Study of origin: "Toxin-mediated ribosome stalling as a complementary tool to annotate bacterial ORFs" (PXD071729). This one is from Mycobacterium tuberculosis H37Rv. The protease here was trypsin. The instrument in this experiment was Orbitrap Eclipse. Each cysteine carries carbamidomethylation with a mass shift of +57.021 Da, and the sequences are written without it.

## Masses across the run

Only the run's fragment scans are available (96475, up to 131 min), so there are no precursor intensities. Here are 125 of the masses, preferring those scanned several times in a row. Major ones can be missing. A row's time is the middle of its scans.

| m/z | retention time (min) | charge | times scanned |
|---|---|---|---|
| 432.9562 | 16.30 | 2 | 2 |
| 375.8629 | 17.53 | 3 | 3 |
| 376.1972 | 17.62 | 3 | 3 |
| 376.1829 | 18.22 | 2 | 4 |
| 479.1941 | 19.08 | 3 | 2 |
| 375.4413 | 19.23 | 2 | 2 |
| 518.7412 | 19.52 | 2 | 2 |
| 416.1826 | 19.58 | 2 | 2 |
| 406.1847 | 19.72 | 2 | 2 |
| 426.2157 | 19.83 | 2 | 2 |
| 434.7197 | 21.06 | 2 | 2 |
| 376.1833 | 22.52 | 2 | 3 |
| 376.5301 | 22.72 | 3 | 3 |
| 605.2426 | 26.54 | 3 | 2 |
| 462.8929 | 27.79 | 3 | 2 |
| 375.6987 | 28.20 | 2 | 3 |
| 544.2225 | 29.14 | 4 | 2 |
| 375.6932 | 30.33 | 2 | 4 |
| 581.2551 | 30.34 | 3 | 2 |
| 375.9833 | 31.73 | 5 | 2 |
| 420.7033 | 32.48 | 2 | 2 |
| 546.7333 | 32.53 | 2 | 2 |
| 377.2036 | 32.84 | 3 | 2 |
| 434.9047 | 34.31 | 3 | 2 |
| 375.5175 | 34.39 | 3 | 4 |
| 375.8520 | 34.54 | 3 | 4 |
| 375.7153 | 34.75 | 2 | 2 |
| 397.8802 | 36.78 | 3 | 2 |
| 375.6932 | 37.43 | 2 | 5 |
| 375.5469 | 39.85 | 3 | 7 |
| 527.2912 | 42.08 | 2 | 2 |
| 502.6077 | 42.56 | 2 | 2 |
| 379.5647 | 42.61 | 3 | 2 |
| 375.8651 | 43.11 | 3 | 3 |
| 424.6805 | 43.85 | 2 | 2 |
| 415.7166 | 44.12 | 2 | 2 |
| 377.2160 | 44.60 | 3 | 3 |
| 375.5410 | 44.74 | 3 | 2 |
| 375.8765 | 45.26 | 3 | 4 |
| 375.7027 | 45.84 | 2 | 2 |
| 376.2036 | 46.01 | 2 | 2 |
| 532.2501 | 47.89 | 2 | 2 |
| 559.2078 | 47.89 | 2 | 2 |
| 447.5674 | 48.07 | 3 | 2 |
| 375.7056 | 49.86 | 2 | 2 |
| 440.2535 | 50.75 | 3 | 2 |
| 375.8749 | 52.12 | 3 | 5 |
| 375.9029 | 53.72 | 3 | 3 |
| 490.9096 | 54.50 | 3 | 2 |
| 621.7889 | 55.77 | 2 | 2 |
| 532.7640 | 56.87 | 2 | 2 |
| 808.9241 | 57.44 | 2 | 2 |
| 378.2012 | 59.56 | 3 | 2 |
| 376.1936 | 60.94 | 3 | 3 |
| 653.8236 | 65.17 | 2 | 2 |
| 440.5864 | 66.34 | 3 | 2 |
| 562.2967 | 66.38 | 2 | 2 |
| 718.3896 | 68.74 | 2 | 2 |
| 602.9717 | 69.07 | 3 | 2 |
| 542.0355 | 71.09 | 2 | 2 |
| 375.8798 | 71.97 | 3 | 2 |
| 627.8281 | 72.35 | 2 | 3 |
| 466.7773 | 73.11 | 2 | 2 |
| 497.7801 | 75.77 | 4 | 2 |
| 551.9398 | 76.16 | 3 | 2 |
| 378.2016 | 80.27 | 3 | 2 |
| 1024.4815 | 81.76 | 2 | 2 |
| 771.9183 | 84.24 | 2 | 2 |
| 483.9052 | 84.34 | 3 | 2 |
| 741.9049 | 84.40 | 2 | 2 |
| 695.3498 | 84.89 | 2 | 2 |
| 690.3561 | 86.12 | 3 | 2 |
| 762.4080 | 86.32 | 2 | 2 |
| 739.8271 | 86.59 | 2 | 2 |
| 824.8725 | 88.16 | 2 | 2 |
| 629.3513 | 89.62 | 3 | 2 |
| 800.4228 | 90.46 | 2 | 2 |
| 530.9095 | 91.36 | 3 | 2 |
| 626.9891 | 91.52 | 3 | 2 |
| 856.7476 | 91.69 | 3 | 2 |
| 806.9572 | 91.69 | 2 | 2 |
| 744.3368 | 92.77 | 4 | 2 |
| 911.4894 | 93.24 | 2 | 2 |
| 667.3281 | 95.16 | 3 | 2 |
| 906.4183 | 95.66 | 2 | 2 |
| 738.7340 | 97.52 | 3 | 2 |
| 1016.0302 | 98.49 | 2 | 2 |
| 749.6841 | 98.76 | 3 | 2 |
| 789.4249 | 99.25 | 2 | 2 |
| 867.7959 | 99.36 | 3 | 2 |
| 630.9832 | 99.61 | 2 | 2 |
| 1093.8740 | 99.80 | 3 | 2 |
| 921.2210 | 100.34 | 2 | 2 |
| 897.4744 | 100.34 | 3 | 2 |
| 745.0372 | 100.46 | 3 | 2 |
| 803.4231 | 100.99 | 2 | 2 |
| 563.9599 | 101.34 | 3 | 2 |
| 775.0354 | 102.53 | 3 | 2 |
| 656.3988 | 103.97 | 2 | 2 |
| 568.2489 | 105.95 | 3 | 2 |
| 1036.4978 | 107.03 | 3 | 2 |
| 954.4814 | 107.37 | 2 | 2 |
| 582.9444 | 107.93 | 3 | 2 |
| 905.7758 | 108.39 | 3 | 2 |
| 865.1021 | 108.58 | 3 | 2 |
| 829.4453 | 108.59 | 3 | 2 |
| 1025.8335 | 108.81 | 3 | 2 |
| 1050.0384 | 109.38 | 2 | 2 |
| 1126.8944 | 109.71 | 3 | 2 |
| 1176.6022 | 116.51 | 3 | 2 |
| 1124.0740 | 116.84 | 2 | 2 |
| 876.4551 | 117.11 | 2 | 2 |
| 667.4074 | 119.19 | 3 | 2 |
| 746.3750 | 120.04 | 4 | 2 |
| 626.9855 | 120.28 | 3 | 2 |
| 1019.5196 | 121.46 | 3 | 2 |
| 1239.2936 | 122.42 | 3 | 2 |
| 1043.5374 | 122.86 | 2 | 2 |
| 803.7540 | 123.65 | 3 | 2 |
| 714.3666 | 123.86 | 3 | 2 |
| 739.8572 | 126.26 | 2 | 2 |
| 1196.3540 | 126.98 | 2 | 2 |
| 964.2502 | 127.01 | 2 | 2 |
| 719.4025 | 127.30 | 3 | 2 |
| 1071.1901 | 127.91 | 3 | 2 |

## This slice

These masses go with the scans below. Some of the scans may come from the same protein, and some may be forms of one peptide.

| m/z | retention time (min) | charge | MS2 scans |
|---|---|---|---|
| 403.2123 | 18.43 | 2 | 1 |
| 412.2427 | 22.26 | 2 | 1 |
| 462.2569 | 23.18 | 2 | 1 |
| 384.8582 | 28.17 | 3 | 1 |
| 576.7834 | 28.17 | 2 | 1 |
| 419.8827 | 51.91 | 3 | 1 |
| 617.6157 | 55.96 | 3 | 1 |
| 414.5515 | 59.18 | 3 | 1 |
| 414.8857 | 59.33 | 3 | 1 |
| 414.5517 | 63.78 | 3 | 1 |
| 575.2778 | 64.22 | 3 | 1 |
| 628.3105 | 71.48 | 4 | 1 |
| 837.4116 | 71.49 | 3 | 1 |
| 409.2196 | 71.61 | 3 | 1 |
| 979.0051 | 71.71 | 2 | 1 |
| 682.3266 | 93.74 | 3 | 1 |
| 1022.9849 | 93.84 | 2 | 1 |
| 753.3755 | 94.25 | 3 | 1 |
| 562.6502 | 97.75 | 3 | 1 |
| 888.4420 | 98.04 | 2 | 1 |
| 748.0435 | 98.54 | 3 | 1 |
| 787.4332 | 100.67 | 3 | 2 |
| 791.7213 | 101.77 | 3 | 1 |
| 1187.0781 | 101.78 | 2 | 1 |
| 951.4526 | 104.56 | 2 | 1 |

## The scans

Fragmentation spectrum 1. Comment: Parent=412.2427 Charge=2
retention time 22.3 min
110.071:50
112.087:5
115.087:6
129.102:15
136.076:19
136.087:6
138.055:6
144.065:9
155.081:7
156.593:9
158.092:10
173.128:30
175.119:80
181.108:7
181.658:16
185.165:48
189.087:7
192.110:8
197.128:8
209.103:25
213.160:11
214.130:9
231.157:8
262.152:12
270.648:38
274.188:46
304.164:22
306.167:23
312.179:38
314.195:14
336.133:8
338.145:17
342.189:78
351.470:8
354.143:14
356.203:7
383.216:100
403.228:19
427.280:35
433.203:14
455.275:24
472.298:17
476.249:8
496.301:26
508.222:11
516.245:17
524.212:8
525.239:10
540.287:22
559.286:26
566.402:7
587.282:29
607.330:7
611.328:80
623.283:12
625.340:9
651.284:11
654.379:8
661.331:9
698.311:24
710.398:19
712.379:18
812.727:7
Annotation: y1 = 175.119 | y2 = 274.188 | y3 = 403.228 | y4 = 540.287 | y4++ = 270.648 | y5 = 611.328 | y5++ = 306.167 | y6 = 710.398 | b2 = 213.160 | y1-NH3 = 158.092 | a2 = 185.165 | int AHE = 338.145 | immonium H = 110.071 | immonium R-NH3 = 112.087
Sequence: IVAHEVR (prob. 99%)
Protein: Putative fatty-acid--CoA ligase FadD21 (fadD21, P9WQ49)

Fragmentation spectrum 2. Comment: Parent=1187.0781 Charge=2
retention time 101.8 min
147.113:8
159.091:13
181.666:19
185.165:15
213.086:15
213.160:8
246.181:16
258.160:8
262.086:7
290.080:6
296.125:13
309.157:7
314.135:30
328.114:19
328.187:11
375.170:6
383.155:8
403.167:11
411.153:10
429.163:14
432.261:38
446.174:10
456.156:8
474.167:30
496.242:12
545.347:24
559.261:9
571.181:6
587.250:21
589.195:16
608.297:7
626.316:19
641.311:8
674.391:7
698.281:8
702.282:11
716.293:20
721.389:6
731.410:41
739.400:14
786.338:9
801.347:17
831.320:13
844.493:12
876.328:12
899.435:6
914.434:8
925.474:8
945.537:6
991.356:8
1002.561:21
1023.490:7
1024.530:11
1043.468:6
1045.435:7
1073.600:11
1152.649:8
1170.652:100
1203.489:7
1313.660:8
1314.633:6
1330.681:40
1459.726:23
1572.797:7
Annotation: y1 = 147.113 | y2 = 246.181 | y3 = 432.261 | y4 = 545.347 | y5 = 674.391 | y6 = 731.410 | y7 = 844.493 | y8 = 945.537 | y9 = 1002.561 | y10 = 1073.600 | y11 = 1170.652 | y12 = 1330.681 | y13 = 1459.726 | y14 = 1572.797 | y18++ = 1023.490 | b2 = 213.160 | b3 = 328.187 | b6 = 641.311 | b7 = 801.347 | b8 = 914.434 | b9 = 1043.468 | y11-H2O = 1152.649 | y12-NH3 = 1313.660 | a2 = 185.165 | int DP = 213.086 | int TC = 262.086 | int EC = 290.080 | int PDT-H2O = 296.125 | int PDT = 314.135 | int DPD = 328.114 | int TCI = 375.170 | int CIE = 403.167 | int DPDT = 429.163 | int PDTC = 474.167 | int PDTCI = 587.250 | int PDTCIE = 716.293 | immonium W = 159.091
Sequence: IVDPDTCIECPAGTIGEIWVK (prob. 99%)
Protein: Putative fatty-acid--CoA ligase FadD21 (fadD21, P9WQ49)

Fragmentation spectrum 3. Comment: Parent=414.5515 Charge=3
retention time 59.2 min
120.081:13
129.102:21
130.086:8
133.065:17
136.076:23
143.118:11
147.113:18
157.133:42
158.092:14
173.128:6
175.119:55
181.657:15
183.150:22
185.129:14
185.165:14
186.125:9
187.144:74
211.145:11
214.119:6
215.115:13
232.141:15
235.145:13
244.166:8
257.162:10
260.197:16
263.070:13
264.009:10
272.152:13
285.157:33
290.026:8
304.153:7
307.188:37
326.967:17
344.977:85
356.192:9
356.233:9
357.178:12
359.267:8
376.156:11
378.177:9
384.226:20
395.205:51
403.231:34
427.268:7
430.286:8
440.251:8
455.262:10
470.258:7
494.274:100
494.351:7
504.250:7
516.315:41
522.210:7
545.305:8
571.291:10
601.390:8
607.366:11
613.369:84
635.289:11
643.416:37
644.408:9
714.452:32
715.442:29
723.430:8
Annotation: y1 = 175.119 | y2 = 232.141 | y3 = 395.205 | y4 = 494.274 | y5 = 607.366 | b4 = 522.210 | b5 = 635.289 | y1-NH3 = 158.092 | y2-NH3 = 215.115 | y3-NH3 = 378.177 | b5-CH4SO = 571.291 | int DM(ox)L = 376.156 | int KDM(ox)L = 504.250 | immonium Y = 136.076
Sequence: MKDM(ox)LIVYGR (prob. 75%); alternatively M(ox)KDMLIVYGR (prob. 20%)
Protein: Putative fatty-acid--CoA ligase FadD21 (fadD21, P9WQ49)

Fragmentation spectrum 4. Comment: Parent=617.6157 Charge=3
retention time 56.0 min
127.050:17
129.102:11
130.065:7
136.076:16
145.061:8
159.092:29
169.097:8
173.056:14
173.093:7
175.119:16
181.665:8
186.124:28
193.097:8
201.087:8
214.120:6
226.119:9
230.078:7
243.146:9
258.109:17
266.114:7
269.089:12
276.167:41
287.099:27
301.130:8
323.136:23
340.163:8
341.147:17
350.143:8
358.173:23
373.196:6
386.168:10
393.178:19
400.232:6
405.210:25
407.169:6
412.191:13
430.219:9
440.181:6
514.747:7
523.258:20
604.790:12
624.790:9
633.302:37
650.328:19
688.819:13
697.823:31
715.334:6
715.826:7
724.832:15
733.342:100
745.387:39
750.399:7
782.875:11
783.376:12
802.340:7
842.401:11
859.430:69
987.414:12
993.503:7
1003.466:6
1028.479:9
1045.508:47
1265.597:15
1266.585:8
Annotation: y1 = 175.119 | y2 = 276.167 | y3 = 405.210 | y6 = 745.387 | y6++ = 373.196 | y7 = 859.430 | y7++ = 430.219 | y8 = 1045.508 | y8++ = 523.258 | y9++ = 604.790 | y10 = 1265.597 | y10++ = 633.302 | y11++ = 697.823 | y12++ = 733.342 | y13++ = 782.875 | b2 = 173.056 | b3 = 287.099 | b4 = 386.168 | y7-NH3 = 842.401 | y8-NH3 = 1028.479 | y8-NH3++ = 514.747 | y10-NH3++ = 624.790 | y11-H2O++ = 688.819 | y12-NH3++ = 724.832 | b3-H2O = 269.089 | b5-NH3 = 440.181 | a2 = 145.061 | a4 = 358.173 | int AE-CO = 173.093 | int NV-CO = 186.124 | int AE = 201.087 | int NV = 214.120 | int DN = 230.078 | int NK = 243.146 | int AEG = 258.109 | int WN = 301.130 | immonium Y = 136.076 | immonium W = 159.092 | y13++ isotope = 783.376
Sequence: GDNVAEGYWNKPDETR (prob. 98%)
Protein: Putative fatty-acid--CoA ligase FadD21 (fadD21, P9WQ49)

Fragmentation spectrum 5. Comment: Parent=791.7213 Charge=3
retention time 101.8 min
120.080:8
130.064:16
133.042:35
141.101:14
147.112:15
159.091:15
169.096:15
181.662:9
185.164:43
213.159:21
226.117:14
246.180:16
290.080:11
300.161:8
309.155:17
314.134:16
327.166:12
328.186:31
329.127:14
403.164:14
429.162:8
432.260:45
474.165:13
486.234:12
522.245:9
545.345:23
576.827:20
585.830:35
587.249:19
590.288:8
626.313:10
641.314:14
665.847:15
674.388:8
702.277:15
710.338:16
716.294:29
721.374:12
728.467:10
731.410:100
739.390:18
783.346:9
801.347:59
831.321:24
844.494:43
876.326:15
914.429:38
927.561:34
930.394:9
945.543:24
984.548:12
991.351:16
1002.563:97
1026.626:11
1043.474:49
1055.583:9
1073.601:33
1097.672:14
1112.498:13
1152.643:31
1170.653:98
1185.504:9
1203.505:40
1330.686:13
The same neutral mass as scan 2, at another charge and at about the same time. The peaks in common include that scan's y5, y6, y7, y8, y9, y10, y11 and y12.
Annotation: y1 = 147.112 | y2 = 246.180 | y3 = 432.260 | y4 = 545.345 | y5 = 674.388 | y6 = 731.410 | y7 = 844.494 | y8 = 945.543 | y9 = 1002.563 | y10 = 1073.601 | y11 = 1170.653 | y11++ = 585.830 | y12 = 1330.686 | y12++ = 665.847 | b2 = 213.159 | b3 = 328.186 | b6 = 641.314 | b7 = 801.347 | b8 = 914.429 | b9 = 1043.474 | b10 = 1203.505 | y9-H2O = 984.548 | y10-H2O = 1055.583 | y11-H2O = 1152.643 | y11-H2O++ = 576.827 | b10-H2O = 1185.504 | a2 = 185.164 | int PA-CO = 141.101 | int PA = 169.096 | int PAG = 226.117 | int EC = 290.080 | int PDT = 314.134 | int PAGT = 327.166 | int CPA = 329.127 | int CIE = 403.164 | int DPDT = 429.162 | int PDTC = 474.165 | int GEIW = 486.234 | int PDTCI = 587.249 | int PDTCIE = 716.294 | immonium C(cam) = 133.042 | immonium W = 159.091
Sequence: IVDPDTCIECPAGTIGEIWVK (prob. 99%)
Protein: Putative fatty-acid--CoA ligase FadD21 (fadD21, P9WQ49)

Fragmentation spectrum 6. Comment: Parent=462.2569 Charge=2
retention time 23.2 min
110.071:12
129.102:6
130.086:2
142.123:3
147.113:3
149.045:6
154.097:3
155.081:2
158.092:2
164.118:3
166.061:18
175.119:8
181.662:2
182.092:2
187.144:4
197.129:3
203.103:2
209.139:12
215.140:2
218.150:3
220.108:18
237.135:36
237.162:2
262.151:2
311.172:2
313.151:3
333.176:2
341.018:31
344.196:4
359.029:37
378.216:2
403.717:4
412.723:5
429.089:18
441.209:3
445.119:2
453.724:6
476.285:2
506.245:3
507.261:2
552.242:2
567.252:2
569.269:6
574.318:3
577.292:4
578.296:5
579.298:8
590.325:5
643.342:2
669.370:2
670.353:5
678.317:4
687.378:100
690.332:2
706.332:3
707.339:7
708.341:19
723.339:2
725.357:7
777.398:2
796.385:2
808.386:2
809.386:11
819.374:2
Annotation: y1 = 175.119 | y2 = 262.151 | y4 = 476.285 | y5 = 590.325 | y6 = 687.378 | y6++ = 344.196 | y7++ = 412.723 | b2 = 237.135 | y1-NH3 = 158.092 | y6-H2O = 669.370 | y6-NH3 = 670.353 | y7-H2O++ = 403.717 | a2 = 209.139 | int TL-CO = 187.144 | int TL-H2O = 197.129 | int TL = 215.140 | int PNT = 313.151 | immonium H = 110.071
Sequence: VHPNTLSR (prob. 95%)
Protein: Putative fatty-acid--CoA ligase FadD21 (fadD21, P9WQ49)

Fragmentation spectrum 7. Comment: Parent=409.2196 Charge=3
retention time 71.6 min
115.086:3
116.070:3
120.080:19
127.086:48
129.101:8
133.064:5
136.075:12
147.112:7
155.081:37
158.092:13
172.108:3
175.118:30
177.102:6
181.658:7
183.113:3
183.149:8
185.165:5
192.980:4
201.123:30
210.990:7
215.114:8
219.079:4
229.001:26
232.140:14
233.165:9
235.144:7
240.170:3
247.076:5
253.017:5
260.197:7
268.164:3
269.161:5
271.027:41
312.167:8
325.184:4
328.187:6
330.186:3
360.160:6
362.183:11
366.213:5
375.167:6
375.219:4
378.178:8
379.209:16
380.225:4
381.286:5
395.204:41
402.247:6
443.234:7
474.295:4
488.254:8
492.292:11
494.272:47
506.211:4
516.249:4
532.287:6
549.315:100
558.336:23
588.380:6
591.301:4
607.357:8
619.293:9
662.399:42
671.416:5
Annotation: y1 = 175.118 | y2 = 232.140 | y3 = 395.204 | y4 = 494.272 | y5 = 607.357 | b3 = 375.167 | b4 = 506.211 | b5 = 619.293 | y1-NH3 = 158.092 | y2-NH3 = 215.114 | y3-NH3 = 378.178 | a5 = 591.301 | int DML = 360.160 | int KDML = 488.254 | immonium Y = 136.075
Sequence: MKDMLIVYGR (prob. 99%)
Protein: Putative fatty-acid--CoA ligase FadD21 (fadD21, P9WQ49)
Apparently also in the isolation window: GPLGLGFR, 2+, precursor 408.74. Ions: b2 = 155.081 | b3 = 268.164 | b4 = 325.184 | y3 = 379.209 | y4 = 492.292 | y5 = 549.315 | y6 = 662.399

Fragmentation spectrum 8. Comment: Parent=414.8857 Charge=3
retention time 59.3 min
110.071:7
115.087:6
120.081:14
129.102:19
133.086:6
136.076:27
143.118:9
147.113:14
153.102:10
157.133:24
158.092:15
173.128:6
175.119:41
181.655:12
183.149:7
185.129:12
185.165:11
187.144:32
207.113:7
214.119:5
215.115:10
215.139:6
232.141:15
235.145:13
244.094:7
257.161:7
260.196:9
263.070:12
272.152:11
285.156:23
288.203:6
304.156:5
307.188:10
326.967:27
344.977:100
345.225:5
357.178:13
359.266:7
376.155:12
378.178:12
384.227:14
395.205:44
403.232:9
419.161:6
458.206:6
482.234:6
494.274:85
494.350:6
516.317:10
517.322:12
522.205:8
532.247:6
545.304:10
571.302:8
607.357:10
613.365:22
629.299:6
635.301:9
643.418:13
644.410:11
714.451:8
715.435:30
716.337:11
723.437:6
Annotation: y1 = 175.119 | y2 = 232.141 | y3 = 395.205 | y4 = 494.274 | y5 = 607.357 | b4 = 522.205 | y1-NH3 = 158.092 | y2-NH3 = 215.115 | y3-NH3 = 378.178 | b4-CH4SO = 458.206 | int DM(ox)L = 376.155 | immonium Y = 136.076
Sequence: MKDM(ox)LIVYGR picked at isotope +1 (prob. 65%); alternatively M(ox)KDMLIVYGR picked at isotope +1 (prob. 35%)
Protein: Putative fatty-acid--CoA ligase FadD21 (fadD21, P9WQ49)

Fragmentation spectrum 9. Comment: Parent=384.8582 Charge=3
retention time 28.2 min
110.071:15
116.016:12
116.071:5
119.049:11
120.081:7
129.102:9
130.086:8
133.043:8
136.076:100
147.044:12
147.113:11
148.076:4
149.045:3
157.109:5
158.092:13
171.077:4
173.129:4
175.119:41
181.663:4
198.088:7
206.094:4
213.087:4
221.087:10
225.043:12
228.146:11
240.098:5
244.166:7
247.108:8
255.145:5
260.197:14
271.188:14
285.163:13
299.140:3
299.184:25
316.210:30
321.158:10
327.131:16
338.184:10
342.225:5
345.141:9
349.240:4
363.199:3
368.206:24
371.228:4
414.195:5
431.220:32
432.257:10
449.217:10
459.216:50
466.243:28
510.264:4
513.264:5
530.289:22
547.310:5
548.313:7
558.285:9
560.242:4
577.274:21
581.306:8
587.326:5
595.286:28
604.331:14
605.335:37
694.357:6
Annotation: y1 = 175.119 | y2 = 338.184 | y3 = 466.243 | y4 = 595.286 | y5 = 694.357 | b2 = 228.146 | b3 = 299.184 | b4 = 459.216 | b5 = 558.285 | y1-H2O = 157.109 | y1-NH3 = 158.092 | y2-NH3 = 321.158 | y3-NH3 = 449.217 | y4-H2O = 577.274 | a3 = 271.188 | a4 = 431.220 | a5 = 530.289 | immonium C(cam) = 133.043 | immonium Y = 136.076
Sequence: RAACVEQYR (prob. 99%)
Protein: Putative fatty-acid--CoA ligase FadD21 (fadD21, P9WQ49)

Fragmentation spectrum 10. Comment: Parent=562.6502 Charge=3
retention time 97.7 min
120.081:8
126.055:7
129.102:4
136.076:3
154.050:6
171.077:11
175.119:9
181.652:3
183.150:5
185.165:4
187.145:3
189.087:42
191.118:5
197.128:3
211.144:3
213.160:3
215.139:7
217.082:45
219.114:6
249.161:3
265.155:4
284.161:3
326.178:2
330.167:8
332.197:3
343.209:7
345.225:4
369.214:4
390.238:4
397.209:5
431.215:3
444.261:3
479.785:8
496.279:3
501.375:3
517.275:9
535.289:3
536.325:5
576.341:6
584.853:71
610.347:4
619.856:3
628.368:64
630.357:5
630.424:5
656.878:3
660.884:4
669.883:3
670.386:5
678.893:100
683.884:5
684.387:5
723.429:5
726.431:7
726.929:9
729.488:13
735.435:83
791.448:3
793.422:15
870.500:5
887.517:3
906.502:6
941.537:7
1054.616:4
Annotation: y1 = 175.119 | y3 = 343.209 | y7 = 887.517 | y7++ = 444.261 | y8++ = 479.785 | y9++ = 536.325 | y10++ = 584.853 | y11++ = 628.368 | y12++ = 678.893 | y13++ = 735.435 | b2 = 217.082 | b3 = 330.167 | b4 = 431.215 | y5-NH3 = 610.347 | y6-NH3 = 723.429 | y7-NH3 = 870.500 | y8-NH3 = 941.537 | y9-NH3 = 1054.616 | y10-NH3++ = 576.341 | y11-NH3++ = 619.856 | y12-H2O++ = 669.883 | y13-H2O++ = 726.431 | y14-NH3++ = 791.448 | a2 = 189.087 | int PL-CO = 183.150 | int LT-CO = 187.145 | int LT-H2O = 197.128 | int PL = 211.144 | int LT = 215.139 | int SPLA = 369.214 | immonium F = 120.081 | y13-H2O++ isotope = 726.929
Sequence: SELTSPLAFLQRPAR (prob. 99%)
Protein: Putative fatty-acid--CoA ligase FadD21 (fadD21, P9WQ49)
Apparently also in the isolation window: FAIYLGDLGR, 2+, precursor 562.81. Ions: b2 = 219.114 | b3 = 332.197 | y3 = 345.225 | y5 = 517.275 | y6 = 630.357 | y7 = 793.422 | y8 = 906.502

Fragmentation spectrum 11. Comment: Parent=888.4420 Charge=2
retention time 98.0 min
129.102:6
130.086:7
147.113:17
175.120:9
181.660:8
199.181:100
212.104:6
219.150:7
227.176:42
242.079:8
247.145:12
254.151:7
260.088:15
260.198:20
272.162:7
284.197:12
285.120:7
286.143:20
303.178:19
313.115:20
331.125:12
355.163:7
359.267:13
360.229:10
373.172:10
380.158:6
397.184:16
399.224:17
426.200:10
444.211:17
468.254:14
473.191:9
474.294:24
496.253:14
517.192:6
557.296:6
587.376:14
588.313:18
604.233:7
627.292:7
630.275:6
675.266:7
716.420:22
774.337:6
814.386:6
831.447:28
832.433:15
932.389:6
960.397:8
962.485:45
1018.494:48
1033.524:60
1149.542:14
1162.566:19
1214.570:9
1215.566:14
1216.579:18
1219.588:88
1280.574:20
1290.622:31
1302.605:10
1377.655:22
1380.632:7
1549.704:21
Annotation: y1 = 147.113 | y2 = 260.198 | y3 = 359.267 | y4 = 474.294 | y5 = 587.376 | y6 = 716.420 | y7 = 831.447 | y8 = 962.485 | y9 = 1033.524 | y10 = 1162.566 | y11 = 1219.588 | y12 = 1290.622 | y13 = 1377.655 | y15 = 1549.704 | b2 = 227.176 | b3 = 284.197 | b4 = 399.224 | b6 = 557.296 | b9 = 814.386 | y1-H2O = 129.102 | y1-NH3 = 130.086 | a2 = 199.181 | int GDS-H2O = 242.079 | int GDS = 260.088 | int GDSA = 331.125 | int LGDS = 373.172 | int DELD = 473.191
Sequence: LLGDSAGEAMDELDVIK (prob. 99%)
Protein: Putative fatty-acid--CoA ligase FadD21 (fadD21, P9WQ49)

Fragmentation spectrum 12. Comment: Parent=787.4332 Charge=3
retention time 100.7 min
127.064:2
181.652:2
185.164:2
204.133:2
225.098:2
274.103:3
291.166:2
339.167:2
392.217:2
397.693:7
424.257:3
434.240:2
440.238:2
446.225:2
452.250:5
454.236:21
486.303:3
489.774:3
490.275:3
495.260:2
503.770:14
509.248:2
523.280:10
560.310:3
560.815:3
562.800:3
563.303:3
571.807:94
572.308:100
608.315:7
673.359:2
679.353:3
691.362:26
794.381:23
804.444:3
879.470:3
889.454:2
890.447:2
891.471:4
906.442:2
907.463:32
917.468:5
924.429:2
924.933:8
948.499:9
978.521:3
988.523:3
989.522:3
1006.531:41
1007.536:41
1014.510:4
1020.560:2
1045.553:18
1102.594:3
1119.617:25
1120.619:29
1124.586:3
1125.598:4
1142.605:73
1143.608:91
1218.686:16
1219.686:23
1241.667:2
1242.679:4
Annotation: y2 = 204.133 | y3 = 291.166 | y4 = 392.217 | y7 = 691.362 | y8 = 804.444 | y9 = 891.471 | y10 = 948.499 | y11 = 1045.553 | y11++ = 523.280 | y12 = 1142.605 | y12++ = 571.807 | y13 = 1241.667 | b2 = 225.098 | b5 = 509.248 | b6 = 608.315 | b7 = 679.353 | b8 = 794.381 | b8++ = 397.693 | b9 = 907.463 | b9++ = 454.236 | b10 = 1006.531 | b10++ = 503.770 | b11 = 1119.617 | b11++ = 560.310 | b12 = 1218.686 | y12-H2O = 1124.586 | y12-H2O++ = 562.800 | b9-H2O = 889.454 | b10-H2O = 988.523 | b10-NH3++ = 495.260 | b11-NH3 = 1102.594 | a9 = 879.470 | int PPGS = 339.167 | int PPGSI = 452.250 | b11++ isotope = 560.815 | y12-H2O++ isotope = 563.303 | y12++ isotope = 572.308 | b10-H2O isotope = 989.522 | b10 isotope = 1007.536 | b11 isotope = 1120.619 | y12-H2O isotope = 1125.598 | y12 isotope = 1143.608 | b12 isotope = 1219.686
Sequence: SHGLNVADLVLVPPGSIPTTTSGK (prob. 99%)
Protein: Putative fatty-acid--CoA ligase FadD21 (fadD21, P9WQ49)

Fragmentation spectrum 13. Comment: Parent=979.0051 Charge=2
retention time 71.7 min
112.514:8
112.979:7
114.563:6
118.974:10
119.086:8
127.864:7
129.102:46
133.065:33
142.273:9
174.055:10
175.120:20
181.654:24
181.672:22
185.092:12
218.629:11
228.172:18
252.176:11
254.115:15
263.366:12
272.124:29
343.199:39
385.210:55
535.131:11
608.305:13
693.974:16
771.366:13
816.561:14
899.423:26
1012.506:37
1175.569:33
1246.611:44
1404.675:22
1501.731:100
Annotation: y1 = 175.120 | y6 = 608.305 | y7 = 771.366 | y8 = 899.423 | y9 = 1012.506 | y10 = 1175.569 | y11 = 1246.611 | y13 = 1404.675 | y14 = 1501.731 | b2 = 228.172 | b3 = 343.199 | int PS = 185.092
Sequence: VKDLPSAAYLQYTSGSTR (prob. 99%)
Protein: Putative fatty-acid--CoA ligase FadD21 (fadD21, P9WQ49)

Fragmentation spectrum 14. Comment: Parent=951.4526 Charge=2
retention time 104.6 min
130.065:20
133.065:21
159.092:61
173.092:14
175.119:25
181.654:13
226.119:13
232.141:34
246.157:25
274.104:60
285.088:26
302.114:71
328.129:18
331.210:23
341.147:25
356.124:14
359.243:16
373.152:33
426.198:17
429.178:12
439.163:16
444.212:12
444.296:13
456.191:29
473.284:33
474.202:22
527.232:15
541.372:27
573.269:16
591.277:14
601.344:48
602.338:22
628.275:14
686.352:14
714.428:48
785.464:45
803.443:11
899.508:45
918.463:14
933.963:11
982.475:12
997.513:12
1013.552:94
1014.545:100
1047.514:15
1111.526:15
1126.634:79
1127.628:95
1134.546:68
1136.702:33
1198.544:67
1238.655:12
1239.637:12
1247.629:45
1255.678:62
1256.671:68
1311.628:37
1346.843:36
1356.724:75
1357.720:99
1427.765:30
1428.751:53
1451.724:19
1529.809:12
Annotation: y1 = 175.119 | y2 = 232.141 | y3 = 331.210 | y4 = 444.296 | y8 = 982.475 | y9 = 1111.526 | y10 = 1198.544 | y11 = 1311.628 | b3 = 274.104 | b5 = 444.212 | b6 = 591.277 | y7-CH4SO = 803.443 | y9-CH4SO = 1047.514 | y10-CH4SO = 1134.546 | y11-CH4SO = 1247.629 | y13-CH4SO = 1451.724 | b5-H2O = 426.198 | b6-H2O = 573.269 | b7-H2O = 686.352
Sequence: TGDLGFLSEDEM(ox)FIVGR (prob. 99%)
Protein: Putative fatty-acid--CoA ligase FadD21 (fadD21, P9WQ49)
Apparently also in the isolation window: WDATATELNNALQNLAR, 2+, precursor 950.98. Ions: y2 = 246.157 | b2 = 302.114 | y3 = 359.243 | b3 = 373.152 | y4 = 473.284 | b4 = 474.202 | y5 = 601.344 | y6 = 714.428 | y7 = 785.464 | y8 = 899.508 | y9 = 1013.552 | y10 = 1126.634 | y11 = 1255.678 | y12 = 1356.724 | y13 = 1427.765

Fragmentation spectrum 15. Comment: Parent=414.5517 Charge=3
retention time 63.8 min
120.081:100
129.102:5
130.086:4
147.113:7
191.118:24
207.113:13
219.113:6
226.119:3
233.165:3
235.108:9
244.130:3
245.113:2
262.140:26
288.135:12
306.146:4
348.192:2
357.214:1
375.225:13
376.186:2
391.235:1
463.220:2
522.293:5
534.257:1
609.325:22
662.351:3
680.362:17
Annotation: b9++ = 534.257
Sequence: MKDM(ox)LIVYGR (prob. 35%); alternatively M(ox)KDMLIVYGR (prob. 25%)
Protein: Putative fatty-acid--CoA ligase FadD21 (fadD21, P9WQ49), if the peptide is right

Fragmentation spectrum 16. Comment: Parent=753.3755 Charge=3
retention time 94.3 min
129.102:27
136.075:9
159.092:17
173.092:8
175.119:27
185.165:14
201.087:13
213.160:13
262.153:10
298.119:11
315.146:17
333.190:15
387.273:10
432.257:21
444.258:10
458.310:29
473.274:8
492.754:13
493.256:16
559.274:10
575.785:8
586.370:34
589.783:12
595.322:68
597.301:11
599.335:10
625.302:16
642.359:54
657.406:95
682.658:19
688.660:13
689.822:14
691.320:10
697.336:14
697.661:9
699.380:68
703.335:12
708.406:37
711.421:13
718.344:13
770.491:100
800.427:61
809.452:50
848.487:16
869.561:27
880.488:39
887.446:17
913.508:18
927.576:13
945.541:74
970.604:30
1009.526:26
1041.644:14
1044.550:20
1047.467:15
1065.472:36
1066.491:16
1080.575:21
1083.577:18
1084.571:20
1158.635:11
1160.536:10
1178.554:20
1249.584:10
Annotation: y1 = 175.119 | y2 = 262.153 | y3 = 333.190 | y4 = 432.257 | y5 = 595.322 | y6 = 708.406 | y7 = 809.452 | y8 = 880.488 | y9 = 1009.526 | y10 = 1080.575 | b9 = 1065.472 | b10 = 1178.554 | b10++ = 589.783 | b11 = 1249.584 | b11++ = 625.302 | b12++ = 689.822 | b5-CH4SO = 597.301 | b9-H2O = 1047.467 | b10-H2O = 1160.536 | immonium Y = 136.075
Sequence: EDM(ox)IRPSYGLAEATLYVASR (prob. 99%)
Protein: Putative fatty-acid--CoA ligase FadD21 (fadD21, P9WQ49)

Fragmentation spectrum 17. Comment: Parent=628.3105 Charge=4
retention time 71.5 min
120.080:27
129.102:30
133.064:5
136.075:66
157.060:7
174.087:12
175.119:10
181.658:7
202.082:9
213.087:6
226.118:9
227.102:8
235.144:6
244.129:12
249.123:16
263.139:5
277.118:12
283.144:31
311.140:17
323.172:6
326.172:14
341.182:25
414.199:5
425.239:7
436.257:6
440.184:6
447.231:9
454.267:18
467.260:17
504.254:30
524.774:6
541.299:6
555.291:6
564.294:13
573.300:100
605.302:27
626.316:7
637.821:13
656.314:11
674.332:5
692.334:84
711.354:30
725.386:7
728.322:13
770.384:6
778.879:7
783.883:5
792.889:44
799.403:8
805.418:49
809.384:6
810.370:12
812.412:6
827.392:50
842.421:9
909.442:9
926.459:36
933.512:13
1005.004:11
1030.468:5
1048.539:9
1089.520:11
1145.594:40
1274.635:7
Annotation: y1 = 175.119 | y4 = 447.231 | y5 = 504.254 | y6 = 605.302 | y7 = 692.334 | y8 = 805.418 | y9 = 933.512 | y9++ = 467.260 | y10 = 1048.539 | y10++ = 524.774 | y11 = 1145.594 | y11++ = 573.300 | y12 = 1274.635 | y12++ = 637.821 | y13++ = 711.354 | y14++ = 792.889 | y15++ = 842.421 | y18++ = 1005.004 | y21+++ = 770.384 | y22+++ = 799.403 | b2 = 202.082 | b7 = 728.322 | b8 = 827.392 | b8++ = 414.199 | b9 = 926.459 | b10 = 1089.520 | y11-H2O++ = 564.294 | y14-H2O++ = 783.883 | b8-H2O = 809.384 | b8-NH3 = 810.370 | a2 = 174.087 | int PD = 213.087 | int PE = 227.102 | int VY-CO = 235.144 | int DK = 244.129 | int FE-CO = 249.123 | int VY = 263.139 | int FE = 277.118 | int YF-CO = 283.144 | int YF = 311.140 | int PEV = 326.172 | int DKP = 341.182 | int PEVV = 425.239 | int YFE = 440.184 | int KPEV = 454.267 | int PDKLS = 541.299 | immonium F = 120.080 | immonium Y = 136.075
Sequence: NSGDKPEVVYFEPDKLSTGSANR (prob. 99%)
Protein: Putative fatty-acid--CoA ligase FadD21 (fadD21, P9WQ49)

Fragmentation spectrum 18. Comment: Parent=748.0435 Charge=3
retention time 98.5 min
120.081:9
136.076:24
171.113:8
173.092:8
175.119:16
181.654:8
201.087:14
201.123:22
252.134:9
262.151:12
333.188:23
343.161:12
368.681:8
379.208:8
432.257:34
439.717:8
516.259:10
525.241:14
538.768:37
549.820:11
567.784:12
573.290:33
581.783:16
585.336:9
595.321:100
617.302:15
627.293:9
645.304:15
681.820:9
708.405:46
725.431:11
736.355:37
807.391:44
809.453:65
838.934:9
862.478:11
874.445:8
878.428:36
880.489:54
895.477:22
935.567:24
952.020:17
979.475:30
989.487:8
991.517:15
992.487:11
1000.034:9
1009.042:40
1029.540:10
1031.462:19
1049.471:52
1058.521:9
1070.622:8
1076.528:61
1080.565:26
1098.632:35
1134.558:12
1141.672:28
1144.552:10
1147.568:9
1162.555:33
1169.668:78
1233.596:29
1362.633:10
Relative to scan 16, the neutral mass is about 16.00 Da lighter. Recurring here: scan 16's y2, y3, y4, y5, y6, y7, y8 and y10. Moved by the same mass, divided by the ion's charge: scan 16's b9 to 1049.471, b10 to 1162.555, b10++ to 581.783, b11 to 1233.596, b11++ to 617.302.
Annotation: y1 = 175.119 | y2 = 262.151 | y3 = 333.188 | y4 = 432.257 | y5 = 595.321 | y6 = 708.405 | y7 = 809.453 | y8 = 880.489 | y10 = 1080.565 | b5 = 645.304 | b9 = 1049.471 | b9++ = 525.241 | b10 = 1162.555 | b10++ = 581.783 | b11 = 1233.596 | b11++ = 617.302 | b12 = 1362.633 | b12++ = 681.820 | y8-H2O = 862.478 | y9-H2O = 991.517 | b5-H2O = 627.293 | b9-H2O = 1031.462 | b10-H2O = 1144.552 | a10 = 1134.558 | int GL = 171.113 | int AT = 173.092 | int AE = 201.087 | int DMIR = 516.259 | immonium Y = 136.076
Sequence: EDMIRPSYGLAEATLYVASR (prob. 99%)
Protein: Putative fatty-acid--CoA ligase FadD21 (fadD21, P9WQ49)

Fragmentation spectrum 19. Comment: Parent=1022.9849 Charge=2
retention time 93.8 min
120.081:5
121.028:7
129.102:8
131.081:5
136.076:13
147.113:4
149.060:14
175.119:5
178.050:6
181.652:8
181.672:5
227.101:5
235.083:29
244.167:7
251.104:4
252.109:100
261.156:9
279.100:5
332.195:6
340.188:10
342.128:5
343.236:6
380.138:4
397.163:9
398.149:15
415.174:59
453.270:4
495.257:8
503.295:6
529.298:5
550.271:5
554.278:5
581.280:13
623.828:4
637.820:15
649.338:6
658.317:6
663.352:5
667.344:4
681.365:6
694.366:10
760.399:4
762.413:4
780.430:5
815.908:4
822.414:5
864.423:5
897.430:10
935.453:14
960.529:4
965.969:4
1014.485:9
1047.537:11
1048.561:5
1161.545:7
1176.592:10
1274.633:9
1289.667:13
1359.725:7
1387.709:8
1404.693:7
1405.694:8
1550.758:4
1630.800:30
Annotation: y1 = 175.119 | y5 = 503.295 | y7 = 760.399 | y9 = 960.529 | y10 = 1047.537 | y11 = 1176.592 | y12 = 1289.667 | y13 = 1404.693 | y15 = 1630.800 | y15++ = 815.908 | y16++ = 897.430 | y17++ = 965.969 | b2 = 252.109 | b3 = 415.174 | b2-NH3 = 235.083 | b3-H2O = 397.163 | b3-NH3 = 398.149 | precursor-NH3++ = 1014.485 | int PE = 227.101 | int PED = 342.128 | immonium Y = 136.076 | y13 isotope = 1405.694
Sequence: NHYPEDIESTVQEITGGR (prob. 99%)
Protein: Putative fatty-acid--CoA ligase FadD21 (fadD21, P9WQ49)
Apparently also in the isolation window: RHPYFYAPELLYYANK, 2+, precursor 1023.02. Ions: y1 = 147.113 | y2 = 261.156 | y3 = 332.195 | y4 = 495.257 | y5 = 658.317 | b6 = 864.423 | b7 = 935.453 | b9 = 1161.545 | b10 = 1274.633

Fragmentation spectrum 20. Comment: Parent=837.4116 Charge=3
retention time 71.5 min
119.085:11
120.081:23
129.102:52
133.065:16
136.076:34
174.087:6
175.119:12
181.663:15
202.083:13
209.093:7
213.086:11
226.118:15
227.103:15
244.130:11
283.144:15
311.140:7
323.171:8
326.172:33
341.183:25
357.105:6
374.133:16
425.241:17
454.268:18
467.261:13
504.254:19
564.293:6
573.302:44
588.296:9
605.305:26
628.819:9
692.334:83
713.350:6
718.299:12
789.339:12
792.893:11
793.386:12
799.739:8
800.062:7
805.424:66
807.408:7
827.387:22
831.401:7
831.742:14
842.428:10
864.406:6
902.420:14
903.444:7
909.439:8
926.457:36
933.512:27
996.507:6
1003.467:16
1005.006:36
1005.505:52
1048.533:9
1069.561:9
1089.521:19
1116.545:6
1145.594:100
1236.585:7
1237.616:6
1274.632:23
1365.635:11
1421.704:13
Same neutral mass as scan 17, at another charge and at about the same time. The peaks in common include scan 17's y9++, y10, y11, y11++, y12, y14++, y15++ and y18++.
Annotation: y1 = 175.119 | y5 = 504.254 | y6 = 605.305 | y7 = 692.334 | y8 = 805.424 | y9 = 933.512 | y9++ = 467.261 | y10 = 1048.533 | y11 = 1145.594 | y11++ = 573.302 | y12 = 1274.632 | y13 = 1421.704 | y14++ = 792.893 | y15++ = 842.428 | y18++ = 1005.006 | b2 = 202.083 | b4 = 374.133 | b8 = 827.387 | b9 = 926.457 | b10 = 1089.521 | b11 = 1236.585 | b12 = 1365.635 | y11-H2O++ = 564.293 | y12-H2O++ = 628.819 | y18-NH3++ = 996.507 | b4-NH3 = 357.105 | b9-NH3 = 909.439 | a2 = 174.087 | precursor-H2O+++ = 831.401 | precursor-NH3+++ = 831.742 | int PE-H2O = 209.093 | int PD = 213.086 | int PE = 227.103 | int DK = 244.130 | int YF-CO = 283.144 | int YF = 311.140 | int PEV = 326.172 | int DKP = 341.183 | int PEVV = 425.241 | int KPEV = 454.268 | immonium F = 120.081 | immonium Y = 136.076 | y18++ isotope = 1005.505
Sequence: NSGDKPEVVYFEPDKLSTGSANR (prob. 99%)
Protein: Putative fatty-acid--CoA ligase FadD21 (fadD21, P9WQ49)
Apparently also in the isolation window: TDINDLTLACGPDNR, 2+, precursor 837.89. Ions: y6 = 718.299 | y8 = 902.420 | y9 = 1003.467 | y10 = 1116.545

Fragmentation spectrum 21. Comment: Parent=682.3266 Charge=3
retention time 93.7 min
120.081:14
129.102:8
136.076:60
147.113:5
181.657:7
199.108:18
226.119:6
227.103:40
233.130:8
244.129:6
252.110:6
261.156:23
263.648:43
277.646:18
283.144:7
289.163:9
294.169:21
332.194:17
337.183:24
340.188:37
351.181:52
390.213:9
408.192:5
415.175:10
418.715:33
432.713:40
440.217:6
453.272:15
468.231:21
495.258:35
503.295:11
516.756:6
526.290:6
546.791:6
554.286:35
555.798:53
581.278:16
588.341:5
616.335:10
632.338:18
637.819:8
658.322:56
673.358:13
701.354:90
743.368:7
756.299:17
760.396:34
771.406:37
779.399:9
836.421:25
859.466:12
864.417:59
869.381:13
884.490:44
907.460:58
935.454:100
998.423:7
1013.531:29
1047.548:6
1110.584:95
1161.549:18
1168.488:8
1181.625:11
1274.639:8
The same neutral mass as scan 19, at another charge and at about the same time. Recurring here: that scan's b2, b3, y5, y7 and y10.
Annotation: y3 = 289.163 | y4 = 390.213 | y5 = 503.295 | y6 = 632.338 | y7 = 760.396 | y8 = 859.466 | y10 = 1047.548 | b2 = 252.110 | b3 = 415.175 | b6 = 756.299 | b7 = 869.381 | b8 = 998.423 | y7-NH3 = 743.368 | b10-H2O = 1168.488 | immonium Y = 136.076
Sequence: NHYPEDIESTVQEITGGR (prob. 90%)
Protein: Putative fatty-acid--CoA ligase FadD21 (fadD21, P9WQ49)
Apparently also in the isolation window: RHPYFYAPELLYYANK, 3+, precursor 682.35. Ions: y1 = 147.113 | y2 = 261.156 | b2 = 294.169 | y3 = 332.194 | y4 = 495.258 | b4 = 554.286 | y5 = 658.322 | b5 = 701.354 | y6 = 771.406 | b6 = 864.417 | y7 = 884.490 | b7 = 935.454 | y8 = 1013.531 | y9 = 1110.584 | b9 = 1161.549 | y10 = 1181.625 | b10 = 1274.639

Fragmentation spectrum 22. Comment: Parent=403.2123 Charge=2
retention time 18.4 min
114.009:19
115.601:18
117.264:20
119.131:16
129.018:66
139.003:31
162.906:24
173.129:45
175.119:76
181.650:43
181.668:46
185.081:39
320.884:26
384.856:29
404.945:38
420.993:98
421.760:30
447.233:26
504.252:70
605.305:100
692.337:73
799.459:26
Compared with scan 17, this peptide measures about 1704.80 Da lighter. Recurring here: scan 17's y1, y4, y5, y6 and y7.
Annotation: y1 = 175.119 | y4 = 447.233 | y5 = 504.252 | y6 = 605.305 | y7 = 692.337 | a2 = 173.129
Sequence: LSTGSANR (prob. 99%)
Protein: Putative fatty-acid--CoA ligase FadD21 (fadD21, P9WQ49)

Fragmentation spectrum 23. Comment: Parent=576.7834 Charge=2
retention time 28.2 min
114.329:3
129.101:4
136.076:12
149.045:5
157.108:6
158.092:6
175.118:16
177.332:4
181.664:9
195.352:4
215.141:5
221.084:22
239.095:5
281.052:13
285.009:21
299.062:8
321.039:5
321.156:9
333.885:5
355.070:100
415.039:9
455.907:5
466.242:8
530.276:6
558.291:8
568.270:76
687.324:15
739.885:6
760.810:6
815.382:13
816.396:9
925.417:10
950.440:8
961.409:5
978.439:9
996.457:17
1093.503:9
Annotation: y1 = 175.118 | y3 = 466.242 | y7 = 925.417 | y8 = 996.457 | b6 = 687.324 | b7 = 815.382 | b8 = 978.439 | y1-H2O = 157.108 | y1-NH3 = 158.092 | y2-NH3 = 321.156 | b8-NH3 = 961.409 | precursor-NH3++ = 568.270 | immonium Y = 136.076
Sequence: RAACVEQYR (prob. 99%)
Protein: Putative fatty-acid--CoA ligase FadD21 (fadD21, P9WQ49)

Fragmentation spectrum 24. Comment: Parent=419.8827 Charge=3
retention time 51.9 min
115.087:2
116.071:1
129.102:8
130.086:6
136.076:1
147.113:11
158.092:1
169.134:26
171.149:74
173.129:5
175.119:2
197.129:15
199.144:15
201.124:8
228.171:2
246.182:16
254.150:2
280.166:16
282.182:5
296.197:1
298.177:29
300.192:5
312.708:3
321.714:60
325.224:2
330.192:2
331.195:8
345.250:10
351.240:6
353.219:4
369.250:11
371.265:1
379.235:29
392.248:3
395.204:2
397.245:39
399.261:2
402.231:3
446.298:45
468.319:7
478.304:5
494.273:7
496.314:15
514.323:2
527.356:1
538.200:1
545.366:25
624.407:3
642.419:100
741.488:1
Against scan 7, the neutral mass is about 31.99 Da heavier. Shared peaks include scan 7's y1, y3 and y4. Moved by the same mass: scan 7's b4 to 538.200.
Annotation: y1 = 175.119 | y3 = 395.204 | y4 = 494.273 | b4 = 538.200 | y1-NH3 = 158.092 | immonium Y = 136.076
Sequence: M(ox)KDM(ox)LIVYGR (prob. 60%)
Protein: Putative fatty-acid--CoA ligase FadD21 (fadD21, P9WQ49), if the peptide is right
Apparently also in the isolation window: VVPVTVVK, 2+, precursor 420.78. Ions: y1 = 147.113 | b2 = 199.144 | y2 = 246.182 | b3 = 296.197 | y3 = 345.250 | y4 = 446.298 | b5 = 496.314 | y5 = 545.366 | y6 = 642.419 | y7 = 741.488

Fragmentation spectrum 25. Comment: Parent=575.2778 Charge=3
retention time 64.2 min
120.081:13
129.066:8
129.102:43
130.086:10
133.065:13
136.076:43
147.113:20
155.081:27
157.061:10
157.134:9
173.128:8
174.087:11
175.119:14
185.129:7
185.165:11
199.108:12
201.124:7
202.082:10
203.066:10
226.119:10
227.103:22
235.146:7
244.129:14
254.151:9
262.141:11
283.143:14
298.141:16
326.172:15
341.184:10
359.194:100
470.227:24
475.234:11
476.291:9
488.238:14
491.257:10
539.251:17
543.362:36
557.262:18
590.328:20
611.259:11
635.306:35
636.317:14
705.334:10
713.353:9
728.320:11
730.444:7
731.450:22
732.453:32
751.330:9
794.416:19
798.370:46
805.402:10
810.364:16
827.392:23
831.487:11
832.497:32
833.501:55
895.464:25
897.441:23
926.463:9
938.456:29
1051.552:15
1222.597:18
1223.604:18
Relative to scan 17, this peptide measures about 786.40 Da lighter. Recurring here: that scan's b2, b7, b8 and b9. Shifted by that mass: scan 17's y9 to 147.113 (y1 here), y10 to 262.141 (y2 here), y11 to 359.194 (y3 here), y12 to 488.238 (y4 here).
Annotation: y1 = 147.113 | y2 = 262.141 | y3 = 359.194 | y4 = 488.238 | y5 = 635.306 | y6 = 798.370 | y7 = 897.441 | y10 = 1222.597 | y14++ = 805.402 | b2 = 202.082 | b7 = 728.320 | b8 = 827.392 | b9 = 926.463 | y1-H2O = 129.102 | y1-NH3 = 130.086 | y2-H2O = 244.129 | y3-H2O = 341.184 | y4-H2O = 470.227 | b8-NH3 = 810.364 | a2 = 174.087 | int PEV = 326.172 | int VYFE = 539.251 | immonium F = 120.081 | immonium Y = 136.076 | y10 isotope = 1223.604
Sequence: NSGDKPEVVYFEPDK (prob. 99%)
Protein: Putative fatty-acid--CoA ligase FadD21 (fadD21, P9WQ49)

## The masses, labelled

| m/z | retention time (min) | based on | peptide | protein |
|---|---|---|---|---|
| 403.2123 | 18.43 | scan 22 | LSTGSANR | fadD21 |
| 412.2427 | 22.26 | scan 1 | IVAHEVR | fadD21 |
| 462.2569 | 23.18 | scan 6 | VHPNTLSR | fadD21 |
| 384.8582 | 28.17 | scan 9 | RAACVEQYR | fadD21 |
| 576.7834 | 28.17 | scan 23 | RAACVEQYR | fadD21 |
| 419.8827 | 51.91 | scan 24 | M(ox)KDM(ox)LIVYGR (uncertain) | fadD21, if the peptide is right |
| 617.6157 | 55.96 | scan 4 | GDNVAEGYWNKPDETR | fadD21 |
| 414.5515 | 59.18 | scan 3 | MKDM(ox)LIVYGR (site uncertain) | fadD21 |
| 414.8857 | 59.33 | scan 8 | MKDM(ox)LIVYGR picked at isotope +1 (site uncertain) | fadD21 |
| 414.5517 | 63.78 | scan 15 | MKDM(ox)LIVYGR (only a guess) | fadD21, if the peptide is right |
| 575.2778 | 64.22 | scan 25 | NSGDKPEVVYFEPDK | fadD21 |
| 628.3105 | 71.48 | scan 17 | NSGDKPEVVYFEPDKLSTGSANR | fadD21 |
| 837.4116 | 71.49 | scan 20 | NSGDKPEVVYFEPDKLSTGSANR | fadD21 |
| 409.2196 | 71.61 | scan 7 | MKDMLIVYGR | fadD21 |
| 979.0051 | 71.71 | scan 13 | VKDLPSAAYLQYTSGSTR | fadD21 |
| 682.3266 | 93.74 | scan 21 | NHYPEDIESTVQEITGGR | fadD21 |
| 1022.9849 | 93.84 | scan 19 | NHYPEDIESTVQEITGGR | fadD21 |
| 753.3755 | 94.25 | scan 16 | EDM(ox)IRPSYGLAEATLYVASR | fadD21 |
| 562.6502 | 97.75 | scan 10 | SELTSPLAFLQRPAR | fadD21 |
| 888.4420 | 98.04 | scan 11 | LLGDSAGEAMDELDVIK | fadD21 |
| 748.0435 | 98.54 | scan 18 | EDMIRPSYGLAEATLYVASR | fadD21 |
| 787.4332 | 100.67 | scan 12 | SHGLNVADLVLVPPGSIPTTTSGK | fadD21 |
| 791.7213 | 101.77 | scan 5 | IVDPDTCIECPAGTIGEIWVK | fadD21 |
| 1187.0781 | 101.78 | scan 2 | IVDPDTCIECPAGTIGEIWVK | fadD21 |
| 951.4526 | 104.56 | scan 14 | TGDLGFLSEDEM(ox)FIVGR | fadD21 |

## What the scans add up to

- Scans 1, 2, 3, 4, 5, 6, 7, 8, 9, 10, 11, 12, 13, 14, 16, 17, 18, 19, 20, 21, 22, 23 and 25: 16 peptides of Putative fatty-acid--CoA ligase FadD21 (fadD21, P9WQ49). These scans cover residues 50-56, 158-175, 238-252, 302-309, 321-363, 385-421, 443-487, 509-525, 535-558 and 561-569 of its 578 residues. Scans 15 and 24 may belong here too.